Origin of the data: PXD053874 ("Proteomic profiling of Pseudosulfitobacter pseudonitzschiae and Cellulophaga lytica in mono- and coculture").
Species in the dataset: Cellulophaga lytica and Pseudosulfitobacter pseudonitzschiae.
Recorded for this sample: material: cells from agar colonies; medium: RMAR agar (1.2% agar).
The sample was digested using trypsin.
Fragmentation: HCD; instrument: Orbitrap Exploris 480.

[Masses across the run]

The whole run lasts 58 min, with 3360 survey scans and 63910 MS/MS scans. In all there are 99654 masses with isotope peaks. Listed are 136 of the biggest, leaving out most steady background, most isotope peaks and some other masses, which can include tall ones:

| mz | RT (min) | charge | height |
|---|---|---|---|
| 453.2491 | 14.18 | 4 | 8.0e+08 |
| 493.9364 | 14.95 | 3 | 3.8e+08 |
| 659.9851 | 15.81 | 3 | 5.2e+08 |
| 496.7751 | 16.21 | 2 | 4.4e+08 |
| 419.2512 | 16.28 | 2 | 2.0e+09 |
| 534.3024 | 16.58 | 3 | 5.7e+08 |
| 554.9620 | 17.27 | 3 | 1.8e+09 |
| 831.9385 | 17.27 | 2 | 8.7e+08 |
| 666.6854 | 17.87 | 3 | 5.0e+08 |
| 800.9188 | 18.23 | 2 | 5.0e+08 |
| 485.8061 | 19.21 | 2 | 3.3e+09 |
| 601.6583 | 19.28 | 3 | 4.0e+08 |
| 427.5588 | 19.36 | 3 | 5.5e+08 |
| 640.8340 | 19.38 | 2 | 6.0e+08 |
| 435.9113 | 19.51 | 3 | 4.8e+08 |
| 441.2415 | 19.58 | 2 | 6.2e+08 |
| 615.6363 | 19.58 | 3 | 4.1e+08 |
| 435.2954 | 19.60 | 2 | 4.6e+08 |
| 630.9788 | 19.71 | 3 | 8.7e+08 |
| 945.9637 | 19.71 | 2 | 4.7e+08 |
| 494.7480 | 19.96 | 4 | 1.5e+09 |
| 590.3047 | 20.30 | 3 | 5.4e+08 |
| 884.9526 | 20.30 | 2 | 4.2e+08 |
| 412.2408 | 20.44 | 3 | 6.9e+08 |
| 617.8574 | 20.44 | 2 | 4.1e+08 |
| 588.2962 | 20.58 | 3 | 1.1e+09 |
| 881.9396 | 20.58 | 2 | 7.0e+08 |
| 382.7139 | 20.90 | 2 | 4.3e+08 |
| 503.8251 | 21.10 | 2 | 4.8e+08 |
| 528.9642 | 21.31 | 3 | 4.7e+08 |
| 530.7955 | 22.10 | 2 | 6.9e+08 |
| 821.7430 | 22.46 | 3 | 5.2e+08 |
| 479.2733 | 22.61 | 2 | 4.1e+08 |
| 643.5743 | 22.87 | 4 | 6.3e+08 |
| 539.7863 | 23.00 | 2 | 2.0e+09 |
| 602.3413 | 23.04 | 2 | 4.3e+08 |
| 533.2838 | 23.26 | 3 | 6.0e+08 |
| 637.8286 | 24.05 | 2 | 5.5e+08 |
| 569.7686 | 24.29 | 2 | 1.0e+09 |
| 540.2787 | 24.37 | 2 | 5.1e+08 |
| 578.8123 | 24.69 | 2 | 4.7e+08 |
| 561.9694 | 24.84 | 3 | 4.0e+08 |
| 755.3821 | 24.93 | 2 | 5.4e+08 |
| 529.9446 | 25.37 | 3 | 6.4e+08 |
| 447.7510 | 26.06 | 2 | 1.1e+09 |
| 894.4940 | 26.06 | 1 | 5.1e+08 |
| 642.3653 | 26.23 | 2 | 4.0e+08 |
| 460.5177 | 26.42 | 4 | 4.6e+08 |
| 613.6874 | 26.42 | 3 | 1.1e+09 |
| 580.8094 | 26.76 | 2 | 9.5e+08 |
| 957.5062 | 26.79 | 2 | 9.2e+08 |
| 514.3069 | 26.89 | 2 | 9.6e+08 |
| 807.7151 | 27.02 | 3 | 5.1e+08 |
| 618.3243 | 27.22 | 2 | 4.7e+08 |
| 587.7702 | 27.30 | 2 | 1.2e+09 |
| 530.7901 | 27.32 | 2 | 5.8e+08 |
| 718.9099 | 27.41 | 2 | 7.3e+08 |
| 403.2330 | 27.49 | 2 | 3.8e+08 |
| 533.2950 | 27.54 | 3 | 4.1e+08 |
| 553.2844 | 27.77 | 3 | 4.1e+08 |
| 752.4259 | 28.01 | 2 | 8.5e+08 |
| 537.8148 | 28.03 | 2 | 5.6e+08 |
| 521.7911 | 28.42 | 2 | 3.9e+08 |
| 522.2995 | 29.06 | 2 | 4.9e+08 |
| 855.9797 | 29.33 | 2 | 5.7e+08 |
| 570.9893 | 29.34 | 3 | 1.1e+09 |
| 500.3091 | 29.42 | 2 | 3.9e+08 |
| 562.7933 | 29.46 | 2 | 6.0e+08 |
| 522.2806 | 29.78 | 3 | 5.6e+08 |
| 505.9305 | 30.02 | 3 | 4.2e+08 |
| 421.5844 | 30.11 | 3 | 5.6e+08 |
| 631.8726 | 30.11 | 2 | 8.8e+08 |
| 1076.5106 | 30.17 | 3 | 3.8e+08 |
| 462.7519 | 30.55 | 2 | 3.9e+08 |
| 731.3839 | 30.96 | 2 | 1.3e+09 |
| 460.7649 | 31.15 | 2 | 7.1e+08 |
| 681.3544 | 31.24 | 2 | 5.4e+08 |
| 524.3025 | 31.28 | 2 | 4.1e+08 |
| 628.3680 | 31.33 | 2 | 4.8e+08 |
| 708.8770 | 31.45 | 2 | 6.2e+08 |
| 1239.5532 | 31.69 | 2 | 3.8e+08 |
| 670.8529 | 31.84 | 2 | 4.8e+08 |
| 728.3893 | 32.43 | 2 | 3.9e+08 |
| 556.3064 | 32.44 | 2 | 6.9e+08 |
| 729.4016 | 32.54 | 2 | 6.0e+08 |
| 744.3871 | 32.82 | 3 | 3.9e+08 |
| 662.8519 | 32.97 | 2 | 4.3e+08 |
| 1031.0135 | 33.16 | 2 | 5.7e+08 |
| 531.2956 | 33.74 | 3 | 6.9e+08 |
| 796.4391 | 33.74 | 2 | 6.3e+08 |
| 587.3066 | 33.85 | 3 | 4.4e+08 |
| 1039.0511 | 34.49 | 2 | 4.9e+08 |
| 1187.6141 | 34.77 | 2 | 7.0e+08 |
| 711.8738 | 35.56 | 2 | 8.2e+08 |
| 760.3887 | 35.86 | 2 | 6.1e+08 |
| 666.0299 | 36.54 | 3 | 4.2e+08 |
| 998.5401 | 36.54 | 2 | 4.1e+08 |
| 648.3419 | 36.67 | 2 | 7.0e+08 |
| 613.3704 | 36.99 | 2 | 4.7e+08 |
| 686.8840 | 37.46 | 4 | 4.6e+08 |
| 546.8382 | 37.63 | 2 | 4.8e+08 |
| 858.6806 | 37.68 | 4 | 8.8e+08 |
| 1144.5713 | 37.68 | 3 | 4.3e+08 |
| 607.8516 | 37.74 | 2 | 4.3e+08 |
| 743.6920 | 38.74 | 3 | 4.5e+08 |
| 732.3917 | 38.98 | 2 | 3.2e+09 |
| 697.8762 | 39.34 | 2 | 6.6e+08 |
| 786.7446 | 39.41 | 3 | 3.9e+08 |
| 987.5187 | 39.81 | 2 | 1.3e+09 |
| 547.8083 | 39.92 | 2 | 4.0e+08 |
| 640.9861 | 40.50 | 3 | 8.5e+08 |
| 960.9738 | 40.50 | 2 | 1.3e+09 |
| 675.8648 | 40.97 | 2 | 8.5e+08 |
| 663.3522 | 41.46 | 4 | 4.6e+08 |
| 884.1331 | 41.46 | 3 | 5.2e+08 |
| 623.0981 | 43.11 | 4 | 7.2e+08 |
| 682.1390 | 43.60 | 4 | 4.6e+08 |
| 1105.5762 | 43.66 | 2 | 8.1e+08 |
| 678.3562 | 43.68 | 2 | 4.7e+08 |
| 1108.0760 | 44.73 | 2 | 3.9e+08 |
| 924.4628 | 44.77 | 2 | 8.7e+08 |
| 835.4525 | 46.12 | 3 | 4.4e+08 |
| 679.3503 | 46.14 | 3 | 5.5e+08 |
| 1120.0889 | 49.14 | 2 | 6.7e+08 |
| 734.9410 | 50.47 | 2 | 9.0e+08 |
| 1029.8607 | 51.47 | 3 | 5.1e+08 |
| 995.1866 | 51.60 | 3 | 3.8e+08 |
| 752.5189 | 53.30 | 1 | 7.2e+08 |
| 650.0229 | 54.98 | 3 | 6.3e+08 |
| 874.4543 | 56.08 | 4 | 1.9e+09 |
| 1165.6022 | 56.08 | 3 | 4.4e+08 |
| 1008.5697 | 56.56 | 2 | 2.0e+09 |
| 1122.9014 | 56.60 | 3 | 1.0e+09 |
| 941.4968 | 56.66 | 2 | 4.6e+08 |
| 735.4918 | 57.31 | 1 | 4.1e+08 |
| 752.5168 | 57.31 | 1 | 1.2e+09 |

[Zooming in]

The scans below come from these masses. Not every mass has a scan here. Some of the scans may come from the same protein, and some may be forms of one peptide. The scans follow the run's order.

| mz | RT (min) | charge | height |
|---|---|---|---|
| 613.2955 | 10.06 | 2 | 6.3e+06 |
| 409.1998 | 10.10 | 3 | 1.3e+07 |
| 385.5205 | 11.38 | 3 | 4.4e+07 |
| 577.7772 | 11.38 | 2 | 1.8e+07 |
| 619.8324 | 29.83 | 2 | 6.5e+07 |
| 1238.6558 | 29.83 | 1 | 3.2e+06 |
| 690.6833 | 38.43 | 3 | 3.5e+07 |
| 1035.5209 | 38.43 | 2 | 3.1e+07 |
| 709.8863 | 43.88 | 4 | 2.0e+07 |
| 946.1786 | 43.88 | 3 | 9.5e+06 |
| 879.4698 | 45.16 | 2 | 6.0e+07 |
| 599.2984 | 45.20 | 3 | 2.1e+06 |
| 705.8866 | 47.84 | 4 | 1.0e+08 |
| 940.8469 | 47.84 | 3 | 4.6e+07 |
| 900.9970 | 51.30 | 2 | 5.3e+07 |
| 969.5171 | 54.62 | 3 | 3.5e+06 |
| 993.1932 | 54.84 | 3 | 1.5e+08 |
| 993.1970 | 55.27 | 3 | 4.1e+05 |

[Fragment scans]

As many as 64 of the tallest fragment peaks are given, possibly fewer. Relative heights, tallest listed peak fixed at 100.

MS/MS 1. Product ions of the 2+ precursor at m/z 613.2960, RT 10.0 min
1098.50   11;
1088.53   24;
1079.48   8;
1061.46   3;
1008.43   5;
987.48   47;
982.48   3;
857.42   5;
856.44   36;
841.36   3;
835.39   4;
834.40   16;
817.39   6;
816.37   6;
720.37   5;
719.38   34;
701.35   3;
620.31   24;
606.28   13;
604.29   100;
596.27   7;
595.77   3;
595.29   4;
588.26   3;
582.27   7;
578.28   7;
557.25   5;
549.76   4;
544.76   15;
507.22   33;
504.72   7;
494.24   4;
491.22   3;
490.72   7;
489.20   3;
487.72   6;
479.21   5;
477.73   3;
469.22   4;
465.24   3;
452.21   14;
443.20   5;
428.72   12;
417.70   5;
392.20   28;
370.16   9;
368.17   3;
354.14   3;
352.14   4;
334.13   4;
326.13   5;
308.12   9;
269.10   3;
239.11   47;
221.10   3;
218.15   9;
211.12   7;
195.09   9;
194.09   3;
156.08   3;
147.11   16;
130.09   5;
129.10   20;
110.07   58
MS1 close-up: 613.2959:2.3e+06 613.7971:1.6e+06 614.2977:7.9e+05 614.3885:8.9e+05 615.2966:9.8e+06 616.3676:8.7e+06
Interpretation: HTMHVIDC[+71.0371]AK
Probability correct: 90%
Assigned peaks: 110.07 = H immonium, 129.10 = y1-H2O, 130.09 = y1-NH3, 147.11 = y1, 211.12 = a2, 218.15 = y2, 221.10 = b2-H2O, 239.11 = b2, 269.10 = MH internal, 352.14 = b3-H2O, 368.17 = MHV internal, 370.16 = b3, 392.20 = y3, 417.70 = b7^2, 428.72 = y7^2, 489.20 = b4-H2O, 494.24 = y8^2, 504.72 = b8^2, 507.22 = b4, 544.76 = y9^2, 604.29 = p-H2O^2, 606.28 = b5, 620.31 = y5, 701.35 = b6-H2O, 719.38 = b6, 834.40 = b7, 856.44 = y7, 987.48 = y8, 1008.43 = b8, 1061.46 = b9-H2O, 1079.48 = b9, 1088.53 = y9

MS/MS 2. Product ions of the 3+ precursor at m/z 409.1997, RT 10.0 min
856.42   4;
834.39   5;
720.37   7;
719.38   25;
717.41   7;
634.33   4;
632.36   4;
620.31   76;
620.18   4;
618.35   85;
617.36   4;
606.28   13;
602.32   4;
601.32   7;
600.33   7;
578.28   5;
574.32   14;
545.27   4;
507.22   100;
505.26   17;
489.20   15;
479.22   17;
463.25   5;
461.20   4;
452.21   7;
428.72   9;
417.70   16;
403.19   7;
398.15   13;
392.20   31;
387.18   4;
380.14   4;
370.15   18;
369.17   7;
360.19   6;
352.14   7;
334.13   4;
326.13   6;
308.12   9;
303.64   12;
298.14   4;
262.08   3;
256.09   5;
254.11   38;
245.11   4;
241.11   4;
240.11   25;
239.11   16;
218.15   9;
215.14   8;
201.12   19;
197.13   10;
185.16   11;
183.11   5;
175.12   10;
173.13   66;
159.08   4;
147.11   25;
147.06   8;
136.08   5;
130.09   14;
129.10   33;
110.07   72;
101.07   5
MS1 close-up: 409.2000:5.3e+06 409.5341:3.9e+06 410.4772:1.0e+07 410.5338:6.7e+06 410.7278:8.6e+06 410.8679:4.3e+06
Same neutral mass as scan 1, in a different charge state and at about the same time. Recurring here: scan 1's b5, b7, b7^2, y1, y2, y3, y5 and y7^2.
Interpretation: HTMHVIDC[+71.0371]AK
Probability correct: 90%
Assigned peaks: 110.07 = H immonium, 129.10 = y1-H2O, 130.09 = y1-NH3, 147.11 = y1, 201.12 = y2-NH3, 218.15 = y2, 239.11 = b2, 245.11 = b4-H2O^2, 254.11 = b4^2, 303.64 = b5^2, 352.14 = b3-H2O, 360.19 = b6^2, 370.15 = b3, 392.20 = y3, 417.70 = b7^2, 428.72 = y7^2, 479.22 = a4, 489.20 = b4-H2O, 507.22 = b4, 606.28 = b5, 620.31 = y5, 834.39 = b7

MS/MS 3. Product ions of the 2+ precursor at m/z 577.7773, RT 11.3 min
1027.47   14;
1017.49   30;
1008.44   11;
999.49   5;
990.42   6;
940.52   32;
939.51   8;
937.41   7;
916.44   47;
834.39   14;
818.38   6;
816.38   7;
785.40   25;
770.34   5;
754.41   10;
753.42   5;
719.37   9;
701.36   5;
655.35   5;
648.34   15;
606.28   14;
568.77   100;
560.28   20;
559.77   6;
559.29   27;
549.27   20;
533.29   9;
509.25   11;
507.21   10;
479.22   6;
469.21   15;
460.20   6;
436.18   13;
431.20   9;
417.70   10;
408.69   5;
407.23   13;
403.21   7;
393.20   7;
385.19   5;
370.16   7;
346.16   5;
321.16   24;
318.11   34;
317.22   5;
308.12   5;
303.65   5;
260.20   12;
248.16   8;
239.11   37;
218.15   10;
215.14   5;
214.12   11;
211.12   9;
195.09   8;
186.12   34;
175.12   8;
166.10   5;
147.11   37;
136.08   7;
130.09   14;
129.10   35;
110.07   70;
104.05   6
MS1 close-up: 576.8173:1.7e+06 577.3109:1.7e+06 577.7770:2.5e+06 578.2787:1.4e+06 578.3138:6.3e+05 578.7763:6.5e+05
Against scan 2, this peptide measures about 71.04 Da lighter. Recurring here: scan 2's b3, b4, b5, b5^2, b7, b7^2, y1 and y2. Shifted by that mass, divided by the ion's charge: scan 2's y3 to 321.16, y5 to 549.27, y7^2 to 393.20.
Interpretation: HTMHVIDCAK
Probability correct: 90%
Assigned peaks: 104.05 = M immonium, 110.07 = H immonium, 129.10 = y1-H2O, 130.09 = y1-NH3, 147.11 = y1, 211.12 = a2, 218.15 = y2, 239.11 = b2, 303.65 = b5^2, 321.16 = y3, 370.16 = b3, 393.20 = y7^2, 408.69 = b7-H2O^2, 417.70 = b7^2, 431.20 = VIDC internal, 436.18 = y4, 460.20 = b8-H2O^2, 469.21 = b8^2, 479.22 = a4, 507.21 = b4, 509.25 = y9^2, 549.27 = y5, 568.77 = p-H2O^2, 606.28 = b5, 648.34 = y6, 701.36 = b6-H2O, 719.37 = b6, 785.40 = y7, 816.38 = b7-H2O, 834.39 = b7, 916.44 = y8, 937.41 = b8, 990.42 = b9-H2O, 1008.44 = b9, 1017.49 = y9

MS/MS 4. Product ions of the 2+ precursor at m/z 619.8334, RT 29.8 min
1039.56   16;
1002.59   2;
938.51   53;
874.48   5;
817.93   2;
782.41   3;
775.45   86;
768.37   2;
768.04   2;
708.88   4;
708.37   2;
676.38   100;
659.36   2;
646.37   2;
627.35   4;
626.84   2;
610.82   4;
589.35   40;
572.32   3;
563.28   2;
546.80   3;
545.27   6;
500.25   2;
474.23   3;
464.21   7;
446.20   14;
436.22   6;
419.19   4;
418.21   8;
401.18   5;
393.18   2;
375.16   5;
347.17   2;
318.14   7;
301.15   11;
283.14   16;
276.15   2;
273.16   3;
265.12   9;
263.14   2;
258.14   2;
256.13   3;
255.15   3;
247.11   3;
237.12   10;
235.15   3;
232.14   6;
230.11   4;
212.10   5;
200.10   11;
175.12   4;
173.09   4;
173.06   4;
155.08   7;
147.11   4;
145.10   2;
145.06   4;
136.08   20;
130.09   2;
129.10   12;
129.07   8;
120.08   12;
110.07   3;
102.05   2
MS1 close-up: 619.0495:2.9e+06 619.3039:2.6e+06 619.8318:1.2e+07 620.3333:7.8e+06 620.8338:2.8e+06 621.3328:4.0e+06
Interpretation: AGATYVSPFIGR
Probability correct: 99%
Assigned peaks: 120.08 = F immonium, 129.07 = b2, 136.08 = Y immonium, 145.10 = AT-CO internal, 155.08 = AT-H2O internal, 173.09 = AT internal, 175.12 = y1, 200.10 = b3, 212.10 = GAT-H2O internal, 230.11 = GAT internal, 232.14 = y2, 235.15 = YV-CO internal, 237.12 = TY-CO internal, 247.11 = TY-H2O internal, 263.14 = YV internal, 265.12 = TY internal, 273.16 = a4, 283.14 = b4-H2O, 301.15 = b4, 393.18 = GATY internal, 436.22 = a5, 446.20 = b5-H2O, 464.21 = b5, 545.27 = b6-H2O, 546.80 = y10-H2O^2, 572.32 = y5-NH3, 589.35 = y5, 610.82 = p-H2O^2, 659.36 = y6-NH3, 676.38 = y6, 775.45 = y7, 938.51 = y8, 1039.56 = y9

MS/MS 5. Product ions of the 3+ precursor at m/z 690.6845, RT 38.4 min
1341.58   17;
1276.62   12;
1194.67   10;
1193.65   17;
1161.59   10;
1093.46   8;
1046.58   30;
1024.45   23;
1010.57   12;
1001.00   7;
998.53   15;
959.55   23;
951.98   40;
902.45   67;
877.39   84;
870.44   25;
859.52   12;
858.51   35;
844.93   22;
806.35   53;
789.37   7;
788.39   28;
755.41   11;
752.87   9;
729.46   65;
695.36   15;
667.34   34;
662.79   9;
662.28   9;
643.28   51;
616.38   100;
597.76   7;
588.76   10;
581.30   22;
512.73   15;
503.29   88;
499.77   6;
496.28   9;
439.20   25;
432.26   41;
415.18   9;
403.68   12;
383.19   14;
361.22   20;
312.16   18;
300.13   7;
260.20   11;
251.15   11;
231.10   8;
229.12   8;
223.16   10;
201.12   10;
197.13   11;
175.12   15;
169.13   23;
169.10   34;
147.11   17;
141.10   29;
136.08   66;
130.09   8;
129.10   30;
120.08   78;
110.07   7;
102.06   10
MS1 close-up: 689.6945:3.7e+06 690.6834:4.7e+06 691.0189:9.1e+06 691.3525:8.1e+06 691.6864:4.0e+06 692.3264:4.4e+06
Interpretation: HIYDNYAFSTEILAASVR
Probability correct: 99%
Assigned peaks: 102.06 = E immonium, 110.07 = H immonium, 120.08 = F immonium, 136.08 = Y immonium, 175.12 = y1, 223.16 = a2, 231.10 = TE internal, 251.15 = b2, 361.22 = y3, 403.68 = b6^2, 432.26 = y4, 439.20 = b7^2, 503.29 = y5, 512.73 = b8^2, 616.38 = y6, 643.28 = b5, 662.28 = b11-H2O^2, 662.79 = b11-H2O^2+i, 729.46 = y7, 806.35 = b6, 858.51 = y8, 877.39 = b7, 959.55 = y9, 1024.45 = b8, 1046.58 = y10, 1193.65 = y11, 1341.58 = b11

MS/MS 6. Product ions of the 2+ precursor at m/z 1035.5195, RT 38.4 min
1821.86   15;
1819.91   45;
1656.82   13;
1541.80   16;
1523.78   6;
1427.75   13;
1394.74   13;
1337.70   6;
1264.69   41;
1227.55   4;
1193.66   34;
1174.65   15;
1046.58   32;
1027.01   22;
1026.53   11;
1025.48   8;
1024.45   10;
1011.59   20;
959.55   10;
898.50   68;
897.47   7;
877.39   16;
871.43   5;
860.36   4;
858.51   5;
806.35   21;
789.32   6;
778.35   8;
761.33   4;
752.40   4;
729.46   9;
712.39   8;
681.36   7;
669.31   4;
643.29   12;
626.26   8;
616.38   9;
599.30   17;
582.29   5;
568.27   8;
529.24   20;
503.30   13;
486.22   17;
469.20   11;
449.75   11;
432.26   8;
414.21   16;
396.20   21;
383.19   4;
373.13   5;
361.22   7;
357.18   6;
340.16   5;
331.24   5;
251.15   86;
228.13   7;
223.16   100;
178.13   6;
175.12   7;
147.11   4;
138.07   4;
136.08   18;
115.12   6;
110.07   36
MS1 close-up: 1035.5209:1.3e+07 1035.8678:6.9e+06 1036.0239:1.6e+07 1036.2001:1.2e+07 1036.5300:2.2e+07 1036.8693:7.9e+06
The same neutral mass as scan 5, at another charge and at about the same time. The peaks in common include scan 5's y4, y5, y6, y7, y8, y9, y10 and y11.
Interpretation: HIYDNYAFSTEILAASVR
Probability correct: 99%
Assigned peaks: 110.07 = H immonium, 136.08 = Y immonium, 175.12 = y1, 223.16 = a2, 251.15 = b2, 361.22 = y3, 396.20 = b3-H2O, 414.21 = b3, 432.26 = y4, 503.30 = y5, 529.24 = b4, 616.38 = y6, 626.26 = b5-NH3, 643.29 = b5, 729.46 = y7, 778.35 = a6, 789.32 = b6-NH3, 806.35 = b6, 858.51 = y8, 860.36 = b7-NH3, 877.39 = b7, 959.55 = y9, 1024.45 = b8, 1027.01 = p-NH3^2, 1046.58 = y10, 1193.66 = y11, 1264.69 = y12, 1427.75 = y13, 1523.78 = y14-H2O, 1541.80 = y14, 1656.82 = y15, 1819.91 = y16
Probable second peptide in the scan: INEELINAQGSSVNIEGYYLPNQEVLAK [z=3] - 147.11 = y1, 228.13 = b2, 331.24 = y3, 357.18 = b3, 486.22 = b4, 599.30 = b5, 712.39 = b6, 897.47 = b8, 898.50 = y8, 1011.59 = y9, 1174.65 = y10, 1394.74 = y12

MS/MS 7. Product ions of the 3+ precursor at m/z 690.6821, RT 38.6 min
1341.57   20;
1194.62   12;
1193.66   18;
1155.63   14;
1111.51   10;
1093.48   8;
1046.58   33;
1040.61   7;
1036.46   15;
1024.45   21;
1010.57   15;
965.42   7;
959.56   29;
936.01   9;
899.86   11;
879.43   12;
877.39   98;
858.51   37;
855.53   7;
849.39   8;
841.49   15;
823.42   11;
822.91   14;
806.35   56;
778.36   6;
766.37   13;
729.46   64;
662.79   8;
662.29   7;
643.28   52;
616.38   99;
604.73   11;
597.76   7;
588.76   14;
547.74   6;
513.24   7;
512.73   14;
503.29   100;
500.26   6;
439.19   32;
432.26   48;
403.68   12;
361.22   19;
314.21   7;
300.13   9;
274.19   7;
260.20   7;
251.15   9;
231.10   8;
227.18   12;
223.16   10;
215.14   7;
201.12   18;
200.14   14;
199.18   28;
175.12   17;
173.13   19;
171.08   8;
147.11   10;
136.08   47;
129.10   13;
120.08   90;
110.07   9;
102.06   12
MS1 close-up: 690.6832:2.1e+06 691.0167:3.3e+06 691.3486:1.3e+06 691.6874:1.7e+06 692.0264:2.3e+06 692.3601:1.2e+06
Same neutral mass as scan 6, in a different charge state and at about the same time. The peaks in common include scan 6's y4, y5, y6, y7, y8, y9, y10 and y11.
Interpretation: HIYDNYAFSTEILAASVR
Probability correct: 99%
Assigned peaks: 102.06 = E immonium, 110.07 = H immonium, 120.08 = F immonium, 136.08 = Y immonium, 175.12 = y1, 199.18 = IL-CO internal, 223.16 = a2, 227.18 = IL internal, 231.10 = TE internal, 251.15 = b2, 274.19 = y2, 361.22 = y3, 403.68 = b6^2, 432.26 = y4, 439.19 = b7^2, 503.29 = y5, 512.73 = b8^2, 547.74 = b9-NH3^2, 597.76 = b10-H2O^2, 616.38 = y6, 643.28 = b5, 662.29 = b11-H2O^2, 662.79 = b11-NH3^2, 729.46 = y7, 778.36 = a6, 806.35 = b6, 841.49 = y8-NH3, 849.39 = a7, 858.51 = y8, 877.39 = b7, 959.56 = y9, 1024.45 = b8, 1046.58 = y10, 1093.48 = b9-H2O, 1193.66 = y11, 1341.57 = b11

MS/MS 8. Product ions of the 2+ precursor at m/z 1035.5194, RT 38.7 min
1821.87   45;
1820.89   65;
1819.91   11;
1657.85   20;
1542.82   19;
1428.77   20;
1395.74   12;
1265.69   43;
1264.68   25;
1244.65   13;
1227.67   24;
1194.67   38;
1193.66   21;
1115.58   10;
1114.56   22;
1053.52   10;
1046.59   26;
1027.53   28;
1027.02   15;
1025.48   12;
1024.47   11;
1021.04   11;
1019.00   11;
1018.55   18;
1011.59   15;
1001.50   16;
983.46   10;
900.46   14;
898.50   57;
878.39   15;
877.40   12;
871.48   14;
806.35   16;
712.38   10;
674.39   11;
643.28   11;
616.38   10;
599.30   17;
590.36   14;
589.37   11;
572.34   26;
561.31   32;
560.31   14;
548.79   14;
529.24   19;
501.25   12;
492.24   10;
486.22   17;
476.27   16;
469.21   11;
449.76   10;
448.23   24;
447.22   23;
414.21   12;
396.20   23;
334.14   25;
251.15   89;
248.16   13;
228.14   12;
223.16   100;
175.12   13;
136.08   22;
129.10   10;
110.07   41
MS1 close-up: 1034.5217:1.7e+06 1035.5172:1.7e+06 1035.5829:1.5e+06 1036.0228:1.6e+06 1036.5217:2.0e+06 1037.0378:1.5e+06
The same precursor as scan 6 and at about the same time. Recurring here: that scan's b7, b8, y1, y6, y10, y11, y12 and y16.
Interpretation: HIYDNYAFSTEILAASVR
Probability correct: 99%
Assigned peaks: 110.07 = H immonium, 136.08 = Y immonium, 175.12 = y1, 223.16 = a2, 251.15 = b2, 396.20 = b3-H2O, 414.21 = b3, 501.25 = a4, 529.24 = b4, 616.38 = y6, 643.28 = b5, 806.35 = b6, 877.40 = b7, 1024.47 = b8, 1025.48 = b8+i, 1027.02 = p-NH3^2, 1046.59 = y10, 1193.66 = y11, 1264.68 = y12, 1819.91 = y16

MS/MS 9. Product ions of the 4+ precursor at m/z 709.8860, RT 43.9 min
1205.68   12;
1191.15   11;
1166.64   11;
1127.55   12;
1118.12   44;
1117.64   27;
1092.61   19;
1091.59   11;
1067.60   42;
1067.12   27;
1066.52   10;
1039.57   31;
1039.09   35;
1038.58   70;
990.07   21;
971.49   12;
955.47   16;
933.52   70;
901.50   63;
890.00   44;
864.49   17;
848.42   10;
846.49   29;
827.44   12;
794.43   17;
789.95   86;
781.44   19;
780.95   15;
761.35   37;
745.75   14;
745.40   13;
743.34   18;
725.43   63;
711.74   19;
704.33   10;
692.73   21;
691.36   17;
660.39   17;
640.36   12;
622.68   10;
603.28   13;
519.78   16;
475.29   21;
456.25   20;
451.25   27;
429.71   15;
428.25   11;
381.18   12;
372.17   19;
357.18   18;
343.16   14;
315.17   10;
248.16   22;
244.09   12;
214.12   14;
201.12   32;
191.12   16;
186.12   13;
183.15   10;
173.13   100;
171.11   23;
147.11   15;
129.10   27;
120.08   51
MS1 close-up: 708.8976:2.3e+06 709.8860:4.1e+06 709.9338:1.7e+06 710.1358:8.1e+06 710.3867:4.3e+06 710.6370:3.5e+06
Interpretation: IGADVM(+15.99)TGPLSSIEGLLKHPLTDSGLAK
Probability correct: 99%
Assigned peaks: 129.10 = y1-H2O, 147.11 = y1, 171.11 = b2, 201.12 = y2-NH3, 244.09 = GAD internal, 343.16 = GADV internal, 357.18 = b4, 428.25 = a5, 451.25 = y9^2, 456.25 = b5, 475.29 = y5, 519.78 = y10^2, 603.28 = b6, 622.68 = y18^3, 640.36 = y12^2, 660.39 = y19^3, 691.36 = y7, 692.73 = y20^3, 704.33 = b7, 711.74 = y21^3, 725.43 = y14^2, 743.34 = b8-H2O, 761.35 = b8, 780.95 = y15-H2O^2, 781.44 = y15-NH3^2, 789.95 = y15^2, 794.43 = y23^3, 827.44 = y24^3, 846.49 = y16^2, 890.00 = y17^2, 901.50 = y9, 933.52 = y18^2, 971.49 = b10, 990.07 = y19^2, 1038.58 = y10, 1067.12 = y21^2, 1117.64 = y22^2, 1127.55 = b12-H2O, 1166.64 = y11, 1191.15 = y23^2

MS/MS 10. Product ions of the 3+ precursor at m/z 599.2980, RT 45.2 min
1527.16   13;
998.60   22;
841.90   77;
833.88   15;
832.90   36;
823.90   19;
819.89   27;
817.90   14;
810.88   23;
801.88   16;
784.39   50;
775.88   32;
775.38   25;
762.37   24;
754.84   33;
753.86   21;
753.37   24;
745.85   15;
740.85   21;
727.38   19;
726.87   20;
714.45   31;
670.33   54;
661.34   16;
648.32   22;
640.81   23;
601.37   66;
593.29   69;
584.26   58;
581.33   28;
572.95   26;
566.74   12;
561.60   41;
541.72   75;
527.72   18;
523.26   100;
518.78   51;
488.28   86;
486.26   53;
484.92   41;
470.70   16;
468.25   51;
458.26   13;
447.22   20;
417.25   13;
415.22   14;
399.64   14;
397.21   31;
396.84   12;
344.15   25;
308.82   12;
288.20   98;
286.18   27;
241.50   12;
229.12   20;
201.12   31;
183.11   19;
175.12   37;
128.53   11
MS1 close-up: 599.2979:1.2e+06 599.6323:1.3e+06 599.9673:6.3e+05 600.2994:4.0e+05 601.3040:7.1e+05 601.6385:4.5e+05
Interpretation: LDDISTDGLNLIAEIR plus a calcium ion in place of two protons (+37.947 Da), site not determined
Probability correct: 90%
Assigned peaks: 175.12 = y1, 201.12 = a2, 229.12 = b2, 288.20 = y2, 344.15 = b3, 417.25 = y3, 484.92 = y13^3, 488.28 = y4, 523.26 = y14^3, 561.60 = y15^3, 593.29 = p-H2O^3, 601.37 = y5, 670.33 = y12^2, 714.45 = y6, 726.87 = y13^2, 775.38 = y14-H2O^2, 775.88 = y14-NH3^2, 784.39 = y14^2, 832.90 = y15-H2O^2, 841.90 = y15^2, 998.60 = y9

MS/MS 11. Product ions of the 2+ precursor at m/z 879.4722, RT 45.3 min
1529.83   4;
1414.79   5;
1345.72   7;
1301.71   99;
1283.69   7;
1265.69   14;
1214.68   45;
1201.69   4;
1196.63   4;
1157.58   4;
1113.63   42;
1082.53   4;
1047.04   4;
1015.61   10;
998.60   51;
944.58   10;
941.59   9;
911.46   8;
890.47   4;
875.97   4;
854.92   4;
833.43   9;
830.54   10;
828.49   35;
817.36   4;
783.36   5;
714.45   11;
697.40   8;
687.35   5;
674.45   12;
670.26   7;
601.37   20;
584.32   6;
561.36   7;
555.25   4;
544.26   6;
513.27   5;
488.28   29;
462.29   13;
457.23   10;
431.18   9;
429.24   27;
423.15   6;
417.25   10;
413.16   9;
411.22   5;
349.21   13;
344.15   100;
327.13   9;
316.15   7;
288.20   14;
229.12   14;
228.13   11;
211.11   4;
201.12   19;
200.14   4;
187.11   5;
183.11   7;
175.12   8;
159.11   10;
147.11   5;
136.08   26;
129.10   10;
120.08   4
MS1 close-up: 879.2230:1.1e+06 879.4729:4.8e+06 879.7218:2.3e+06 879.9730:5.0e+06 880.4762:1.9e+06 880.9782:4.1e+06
Compared with scan 10, the neutral mass is about 37.94 Da lighter. The peaks in common include that scan's b3, y1, y2, y3, y4, y5, y6 and y9.
Interpretation: LDDISTDGLNLIAEIR
Probability correct: 99%
Assigned peaks: 175.12 = y1, 200.14 = LN-CO internal, 201.12 = a2, 211.11 = b2-H2O, 228.13 = LN internal, 229.12 = b2, 288.20 = y2, 316.15 = a3, 344.15 = b3, 417.25 = y3, 429.24 = a4, 431.18 = DDIS internal, 457.23 = b4, 462.29 = y8-H2O^2, 488.28 = y4, 544.26 = b5, 601.37 = y5, 714.45 = y6, 817.36 = b8, 828.49 = y7, 941.59 = y8, 998.60 = y9, 1113.63 = y10, 1157.58 = b11, 1214.68 = y11, 1283.69 = y12-H2O, 1301.71 = y12, 1414.79 = y13, 1529.83 = y14

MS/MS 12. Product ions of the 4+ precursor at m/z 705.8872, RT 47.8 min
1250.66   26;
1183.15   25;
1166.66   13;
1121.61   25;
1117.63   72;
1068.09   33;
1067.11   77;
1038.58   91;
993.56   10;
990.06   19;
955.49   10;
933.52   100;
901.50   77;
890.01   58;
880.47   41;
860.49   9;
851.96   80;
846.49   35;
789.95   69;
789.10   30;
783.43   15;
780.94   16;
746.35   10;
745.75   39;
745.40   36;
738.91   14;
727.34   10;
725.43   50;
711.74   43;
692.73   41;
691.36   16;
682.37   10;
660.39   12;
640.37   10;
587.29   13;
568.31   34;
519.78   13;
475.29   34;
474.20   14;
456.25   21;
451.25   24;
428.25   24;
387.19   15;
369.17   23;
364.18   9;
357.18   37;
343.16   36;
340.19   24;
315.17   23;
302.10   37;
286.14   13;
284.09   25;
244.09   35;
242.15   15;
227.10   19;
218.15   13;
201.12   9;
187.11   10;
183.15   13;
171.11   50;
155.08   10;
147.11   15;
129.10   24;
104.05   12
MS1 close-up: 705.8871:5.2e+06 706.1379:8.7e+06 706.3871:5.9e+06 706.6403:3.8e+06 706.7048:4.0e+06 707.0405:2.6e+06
Relative to scan 9, the neutral mass is about 16.00 Da lighter. The peaks in common include scan 9's y17^2, y18^2, y19^2, y19^3, y20^3, y21^2, y21^3 and y22^2. Shifted by that mass, divided by the ion's charge: that scan's b6 to 587.29, b10 to 955.49, y23^2 to 1183.15, y23^3 to 789.10.
Interpretation: IGADVMTGPLSSIEGLLKHPLTDSGLAK
Probability correct: 99%
Assigned peaks: 104.05 = M immonium, 129.10 = y1-H2O, 147.11 = y1, 155.08 = GP internal, 171.11 = b2, 201.12 = y2-NH3, 218.15 = y2, 242.15 = b3, 244.09 = GAD internal, 286.14 = ADV internal, 343.16 = GADV internal, 357.18 = b4, 387.19 = SIEG internal, 428.25 = a5, 451.25 = y9^2, 456.25 = b5, 475.29 = y5, 519.78 = y10^2, 587.29 = b6, 660.39 = y19^3, 691.36 = y7, 692.73 = y20^3, 711.74 = y21^3, 725.43 = y14^2, 727.34 = b8-H2O, 780.94 = y15-H2O^2, 789.10 = y23^3, 789.95 = y15^2, 846.49 = y16^2, 890.01 = y17^2, 901.50 = y9, 933.52 = y18^2, 955.49 = b10, 990.06 = y19^2, 1067.11 = y21^2, 1117.63 = y22^2, 1166.66 = y11, 1183.15 = y23^2

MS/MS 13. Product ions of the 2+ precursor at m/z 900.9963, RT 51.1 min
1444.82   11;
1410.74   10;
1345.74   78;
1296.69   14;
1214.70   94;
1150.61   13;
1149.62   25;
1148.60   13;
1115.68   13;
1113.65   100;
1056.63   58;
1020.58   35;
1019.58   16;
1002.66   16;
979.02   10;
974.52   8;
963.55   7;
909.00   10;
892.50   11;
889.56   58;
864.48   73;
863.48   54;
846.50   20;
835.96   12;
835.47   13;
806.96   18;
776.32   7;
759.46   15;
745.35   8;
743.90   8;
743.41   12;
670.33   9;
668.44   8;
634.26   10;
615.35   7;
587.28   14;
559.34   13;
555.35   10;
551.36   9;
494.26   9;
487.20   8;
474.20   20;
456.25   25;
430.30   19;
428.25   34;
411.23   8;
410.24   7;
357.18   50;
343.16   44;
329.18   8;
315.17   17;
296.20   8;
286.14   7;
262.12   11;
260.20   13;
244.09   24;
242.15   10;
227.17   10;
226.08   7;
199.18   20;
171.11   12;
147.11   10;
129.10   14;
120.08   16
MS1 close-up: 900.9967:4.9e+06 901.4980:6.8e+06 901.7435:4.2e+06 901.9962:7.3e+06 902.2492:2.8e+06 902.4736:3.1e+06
Relative to scan 12, this peptide measures about 1019.54 Da lighter. The peaks in common include scan 12's b2, b3, b4, b5, b6 and y1.
Interpretation: IGADVMTGPLSSIEGLLK
Probability correct: 99%
Assigned peaks: 129.10 = y1-H2O, 147.11 = y1, 171.11 = b2, 242.15 = b3, 244.09 = GAD internal, 260.20 = y2, 286.14 = ADV internal, 329.18 = a4, 343.16 = GADV internal, 357.18 = b4, 428.25 = a5, 430.30 = y4, 456.25 = b5, 559.34 = y5, 587.28 = b6, 670.33 = b7-H2O, 745.35 = b8, 759.46 = y7, 846.50 = y8, 1056.63 = y10, 1113.65 = y11, 1214.70 = y12, 1345.74 = y13, 1444.82 = y14
Probable second peptide in the scan: LISLQLIKNDMTDAVMFGPDGNNLLPAAVLYKK [z=4] - 227.17 = b2, 551.36 = y4, 555.35 = b5, 668.44 = b6, 889.56 = y8

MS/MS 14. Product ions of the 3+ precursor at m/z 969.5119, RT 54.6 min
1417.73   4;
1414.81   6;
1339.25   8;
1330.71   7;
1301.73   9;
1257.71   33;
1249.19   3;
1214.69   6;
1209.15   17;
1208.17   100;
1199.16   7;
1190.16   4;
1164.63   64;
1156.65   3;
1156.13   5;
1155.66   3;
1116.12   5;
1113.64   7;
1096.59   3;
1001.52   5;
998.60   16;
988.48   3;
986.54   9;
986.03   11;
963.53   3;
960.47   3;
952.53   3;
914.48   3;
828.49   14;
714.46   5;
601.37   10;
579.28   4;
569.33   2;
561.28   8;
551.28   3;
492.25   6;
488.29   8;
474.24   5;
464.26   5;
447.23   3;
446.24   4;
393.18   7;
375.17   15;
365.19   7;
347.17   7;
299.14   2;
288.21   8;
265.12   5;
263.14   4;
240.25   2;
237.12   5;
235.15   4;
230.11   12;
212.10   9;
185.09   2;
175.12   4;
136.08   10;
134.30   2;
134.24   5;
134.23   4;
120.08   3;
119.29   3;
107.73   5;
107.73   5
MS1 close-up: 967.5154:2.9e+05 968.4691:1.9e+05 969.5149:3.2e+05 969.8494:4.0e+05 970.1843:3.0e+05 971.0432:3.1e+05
Compared with scan 11, this peptide measures about 1148.58 Da heavier. The peaks in common include that scan's y5, y6, y7, y9, y10, y11, y12 and y13.
Interpretation: GATYVSPFIGRLDDISTDGLNLIAEIR
Probability correct: 99%
Assigned peaks: 120.08 = F immonium, 136.08 = Y immonium, 175.12 = y1, 185.09 = SP internal, 212.10 = b3-H2O, 230.11 = b3, 235.15 = YV-CO internal, 237.12 = TY-CO internal, 263.14 = YV internal, 265.12 = TY internal, 288.21 = y2, 365.19 = a4, 375.17 = b4-H2O, 393.18 = b4, 464.26 = a5, 474.24 = b5-H2O, 488.29 = y4, 492.25 = b5, 561.28 = b6-H2O, 579.28 = b6, 601.37 = y5, 714.46 = y6, 828.49 = y7, 963.53 = p-H2O^3, 986.03 = y18^2, 998.60 = y9, 1096.59 = y10-NH3, 1113.64 = y10, 1116.12 = y20^2, 1155.66 = y21-H2O^2, 1156.13 = y21-NH3^2, 1164.63 = y21^2, 1199.16 = y22-H2O^2, 1208.17 = y22^2, 1214.69 = y11, 1249.19 = y23-NH3^2, 1257.71 = y23^2, 1301.73 = y12, 1330.71 = y24-NH3^2, 1339.25 = y24^2, 1414.81 = y13

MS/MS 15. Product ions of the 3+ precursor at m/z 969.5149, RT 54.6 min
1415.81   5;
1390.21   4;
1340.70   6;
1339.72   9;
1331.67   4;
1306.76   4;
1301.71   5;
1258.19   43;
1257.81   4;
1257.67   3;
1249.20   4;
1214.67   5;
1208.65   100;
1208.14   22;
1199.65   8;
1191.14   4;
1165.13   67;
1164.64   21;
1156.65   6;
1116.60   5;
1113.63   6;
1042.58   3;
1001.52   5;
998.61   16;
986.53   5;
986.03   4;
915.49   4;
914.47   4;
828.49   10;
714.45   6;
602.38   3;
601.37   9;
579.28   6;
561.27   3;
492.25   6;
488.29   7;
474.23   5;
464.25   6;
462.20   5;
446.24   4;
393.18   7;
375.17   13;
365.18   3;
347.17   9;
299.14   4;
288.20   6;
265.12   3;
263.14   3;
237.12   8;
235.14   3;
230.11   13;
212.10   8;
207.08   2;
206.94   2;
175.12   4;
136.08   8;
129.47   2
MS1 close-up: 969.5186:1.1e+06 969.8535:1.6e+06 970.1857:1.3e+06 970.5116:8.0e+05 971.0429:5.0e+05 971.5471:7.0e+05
The same precursor as scan 14 and at about the same time. The peaks in common include scan 14's y6, y7, y9, y10, y11, y12, y18^2 and y21^2.
Interpretation: GATYVSPFIGRLDDISTDGLNLIAEIR
Probability correct: 99%
Assigned peaks: 136.08 = Y immonium, 175.12 = y1, 212.10 = b3-H2O, 230.11 = b3, 288.20 = y2, 365.18 = a4, 375.17 = b4-H2O, 393.18 = b4, 464.25 = a5, 474.23 = b5-H2O, 488.29 = y4, 492.25 = b5, 561.27 = b6-H2O, 579.28 = b6, 601.37 = y5, 714.45 = y6, 828.49 = y7, 986.03 = y18^2, 986.53 = y18^2+i, 998.61 = y9, 1042.58 = y19^2, 1113.63 = y10, 1164.64 = y21^2, 1199.65 = y22-NH3^2, 1208.14 = y22^2, 1214.67 = y11, 1257.67 = y23^2, 1301.71 = y12

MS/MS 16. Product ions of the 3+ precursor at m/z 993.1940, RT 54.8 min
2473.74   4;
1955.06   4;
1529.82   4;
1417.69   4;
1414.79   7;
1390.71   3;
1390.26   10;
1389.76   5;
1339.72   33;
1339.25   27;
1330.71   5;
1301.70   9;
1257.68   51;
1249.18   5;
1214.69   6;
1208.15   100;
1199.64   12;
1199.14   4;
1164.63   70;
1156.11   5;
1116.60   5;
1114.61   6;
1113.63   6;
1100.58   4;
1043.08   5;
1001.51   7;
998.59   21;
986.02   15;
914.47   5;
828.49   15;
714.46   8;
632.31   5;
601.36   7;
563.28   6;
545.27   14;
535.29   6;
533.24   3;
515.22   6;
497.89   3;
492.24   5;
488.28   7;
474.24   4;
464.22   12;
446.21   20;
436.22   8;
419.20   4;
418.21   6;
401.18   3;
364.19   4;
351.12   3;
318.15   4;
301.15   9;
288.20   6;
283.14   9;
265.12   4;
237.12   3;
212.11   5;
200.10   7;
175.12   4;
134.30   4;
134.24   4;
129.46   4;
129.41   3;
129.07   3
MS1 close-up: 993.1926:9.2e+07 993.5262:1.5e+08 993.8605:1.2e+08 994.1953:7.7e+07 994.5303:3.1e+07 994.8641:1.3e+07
Against scan 15, this peptide measures about 71.04 Da heavier. Shared peaks include that scan's y9, y10, y11, y12, y18^2, y21^2, y22^2 and y23^2. Shifted by that mass: that scan's b3 to 301.15 (b4 here), b4 to 464.22 (b5 here), b5 to 563.28 (b6 here).
Interpretation: AGATYVSPFIGRLDDISTDGLNLIAEIR
Probability correct: 99%
Assigned peaks: 129.07 = b2, 175.12 = y1, 200.10 = b3, 237.12 = TY-CO internal, 265.12 = TY internal, 283.14 = b4-H2O, 288.20 = y2, 301.15 = b4, 364.19 = TYV internal, 436.22 = a5, 446.21 = b5-H2O, 464.22 = b5, 488.28 = y4, 535.29 = a6, 545.27 = b6-H2O, 563.28 = b6, 601.36 = y5, 632.31 = b7-H2O, 714.46 = y6, 828.49 = y7, 986.02 = y18^2, 998.59 = y9, 1113.63 = y10, 1156.11 = y21-NH3^2, 1164.63 = y21^2, 1199.14 = y22-H2O^2, 1199.64 = y22-NH3^2, 1208.15 = y22^2, 1214.69 = y11, 1249.18 = y23-NH3^2, 1257.68 = y23^2, 1301.70 = y12, 1330.71 = y24-NH3^2, 1389.76 = y25^2, 1390.26 = y25^2+i, 1414.79 = y13, 1529.82 = y14

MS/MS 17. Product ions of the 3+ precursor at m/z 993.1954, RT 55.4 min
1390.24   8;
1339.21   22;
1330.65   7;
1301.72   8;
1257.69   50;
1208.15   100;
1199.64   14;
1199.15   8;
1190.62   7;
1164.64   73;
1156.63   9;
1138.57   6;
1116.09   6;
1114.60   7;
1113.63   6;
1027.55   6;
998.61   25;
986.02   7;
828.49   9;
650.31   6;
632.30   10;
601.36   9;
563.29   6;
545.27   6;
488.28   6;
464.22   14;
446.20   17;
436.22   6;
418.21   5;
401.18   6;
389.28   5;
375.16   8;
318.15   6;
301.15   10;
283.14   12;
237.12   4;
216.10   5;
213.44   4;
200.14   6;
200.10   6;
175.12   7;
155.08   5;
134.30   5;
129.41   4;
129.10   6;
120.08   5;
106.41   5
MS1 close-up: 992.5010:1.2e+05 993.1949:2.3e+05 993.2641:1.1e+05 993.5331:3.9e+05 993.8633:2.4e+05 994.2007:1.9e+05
Same precursor as scan 16. Shared peaks include that scan's y7, y9, y10, y12, y18^2, y21^2, y22^2 and y23^2.
Interpretation: AGATYVSPFIGRLDDISTDGLNLIAEIR
Probability correct: 99%
Assigned peaks: 120.08 = F immonium, 175.12 = y1, 200.10 = b3, 283.14 = b4-H2O, 301.15 = b4, 436.22 = a5, 446.20 = b5-H2O, 464.22 = b5, 488.28 = y4, 545.27 = b6-H2O, 563.29 = b6, 601.36 = y5, 632.30 = b7-H2O, 650.31 = b7, 828.49 = y7, 986.02 = y18^2, 998.61 = y9, 1113.63 = y10, 1116.09 = y20^2, 1164.64 = y21^2, 1199.15 = y22-H2O^2, 1199.64 = y22-NH3^2, 1208.15 = y22^2, 1257.69 = y23^2, 1301.72 = y12, 1339.21 = y24^2

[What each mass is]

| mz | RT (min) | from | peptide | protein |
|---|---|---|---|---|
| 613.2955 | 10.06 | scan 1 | HTMHVIDC[+71.0371]AK | tal |
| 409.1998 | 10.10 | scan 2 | HTMHVIDC[+71.0371]AK | tal |
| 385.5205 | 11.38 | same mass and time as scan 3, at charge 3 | HTMHVIDCAK | tal |
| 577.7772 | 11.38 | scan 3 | HTMHVIDCAK | tal |
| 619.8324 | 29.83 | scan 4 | AGATYVSPFIGR | tal |
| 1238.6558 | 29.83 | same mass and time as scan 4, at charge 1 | AGATYVSPFIGR | tal |
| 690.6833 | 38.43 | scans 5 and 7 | HIYDNYAFSTEILAASVR | tal |
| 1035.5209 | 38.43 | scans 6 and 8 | HIYDNYAFSTEILAASVR | tal |
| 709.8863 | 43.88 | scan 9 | IGADVM(+15.99)TGPLSSIEGLLKHPLTDSGLAK | tal |
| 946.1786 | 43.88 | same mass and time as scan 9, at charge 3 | IGADVM(+15.99)TGPLSSIEGLLKHPLTDSGLAK | tal |
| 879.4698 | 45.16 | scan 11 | LDDISTDGLNLIAEIR | tal |
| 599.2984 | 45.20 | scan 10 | LDDISTDGLNLIAEIR with a calcium ion in place of two protons (+37.947 Da) (unlocalised) | tal |
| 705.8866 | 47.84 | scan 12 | IGADVMTGPLSSIEGLLKHPLTDSGLAK | tal |
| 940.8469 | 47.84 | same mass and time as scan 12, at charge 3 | IGADVMTGPLSSIEGLLKHPLTDSGLAK | tal |
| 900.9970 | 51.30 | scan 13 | IGADVMTGPLSSIEGLLK | tal |
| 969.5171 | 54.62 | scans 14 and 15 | GATYVSPFIGRLDDISTDGLNLIAEIR | tal |
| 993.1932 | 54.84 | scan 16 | AGATYVSPFIGRLDDISTDGLNLIAEIR | tal |
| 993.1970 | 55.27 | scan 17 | AGATYVSPFIGRLDDISTDGLNLIAEIR | tal |

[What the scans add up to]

- Scans 1, 2, 3, 4, 5, 6, 7, 8, 9, 10, 11, 12, 13, 14, 15, 16 and 17: 8 peptides of Probable transaldolase (tal, F0R9Y7). These scans cover residues 125-208 of its 217 residues.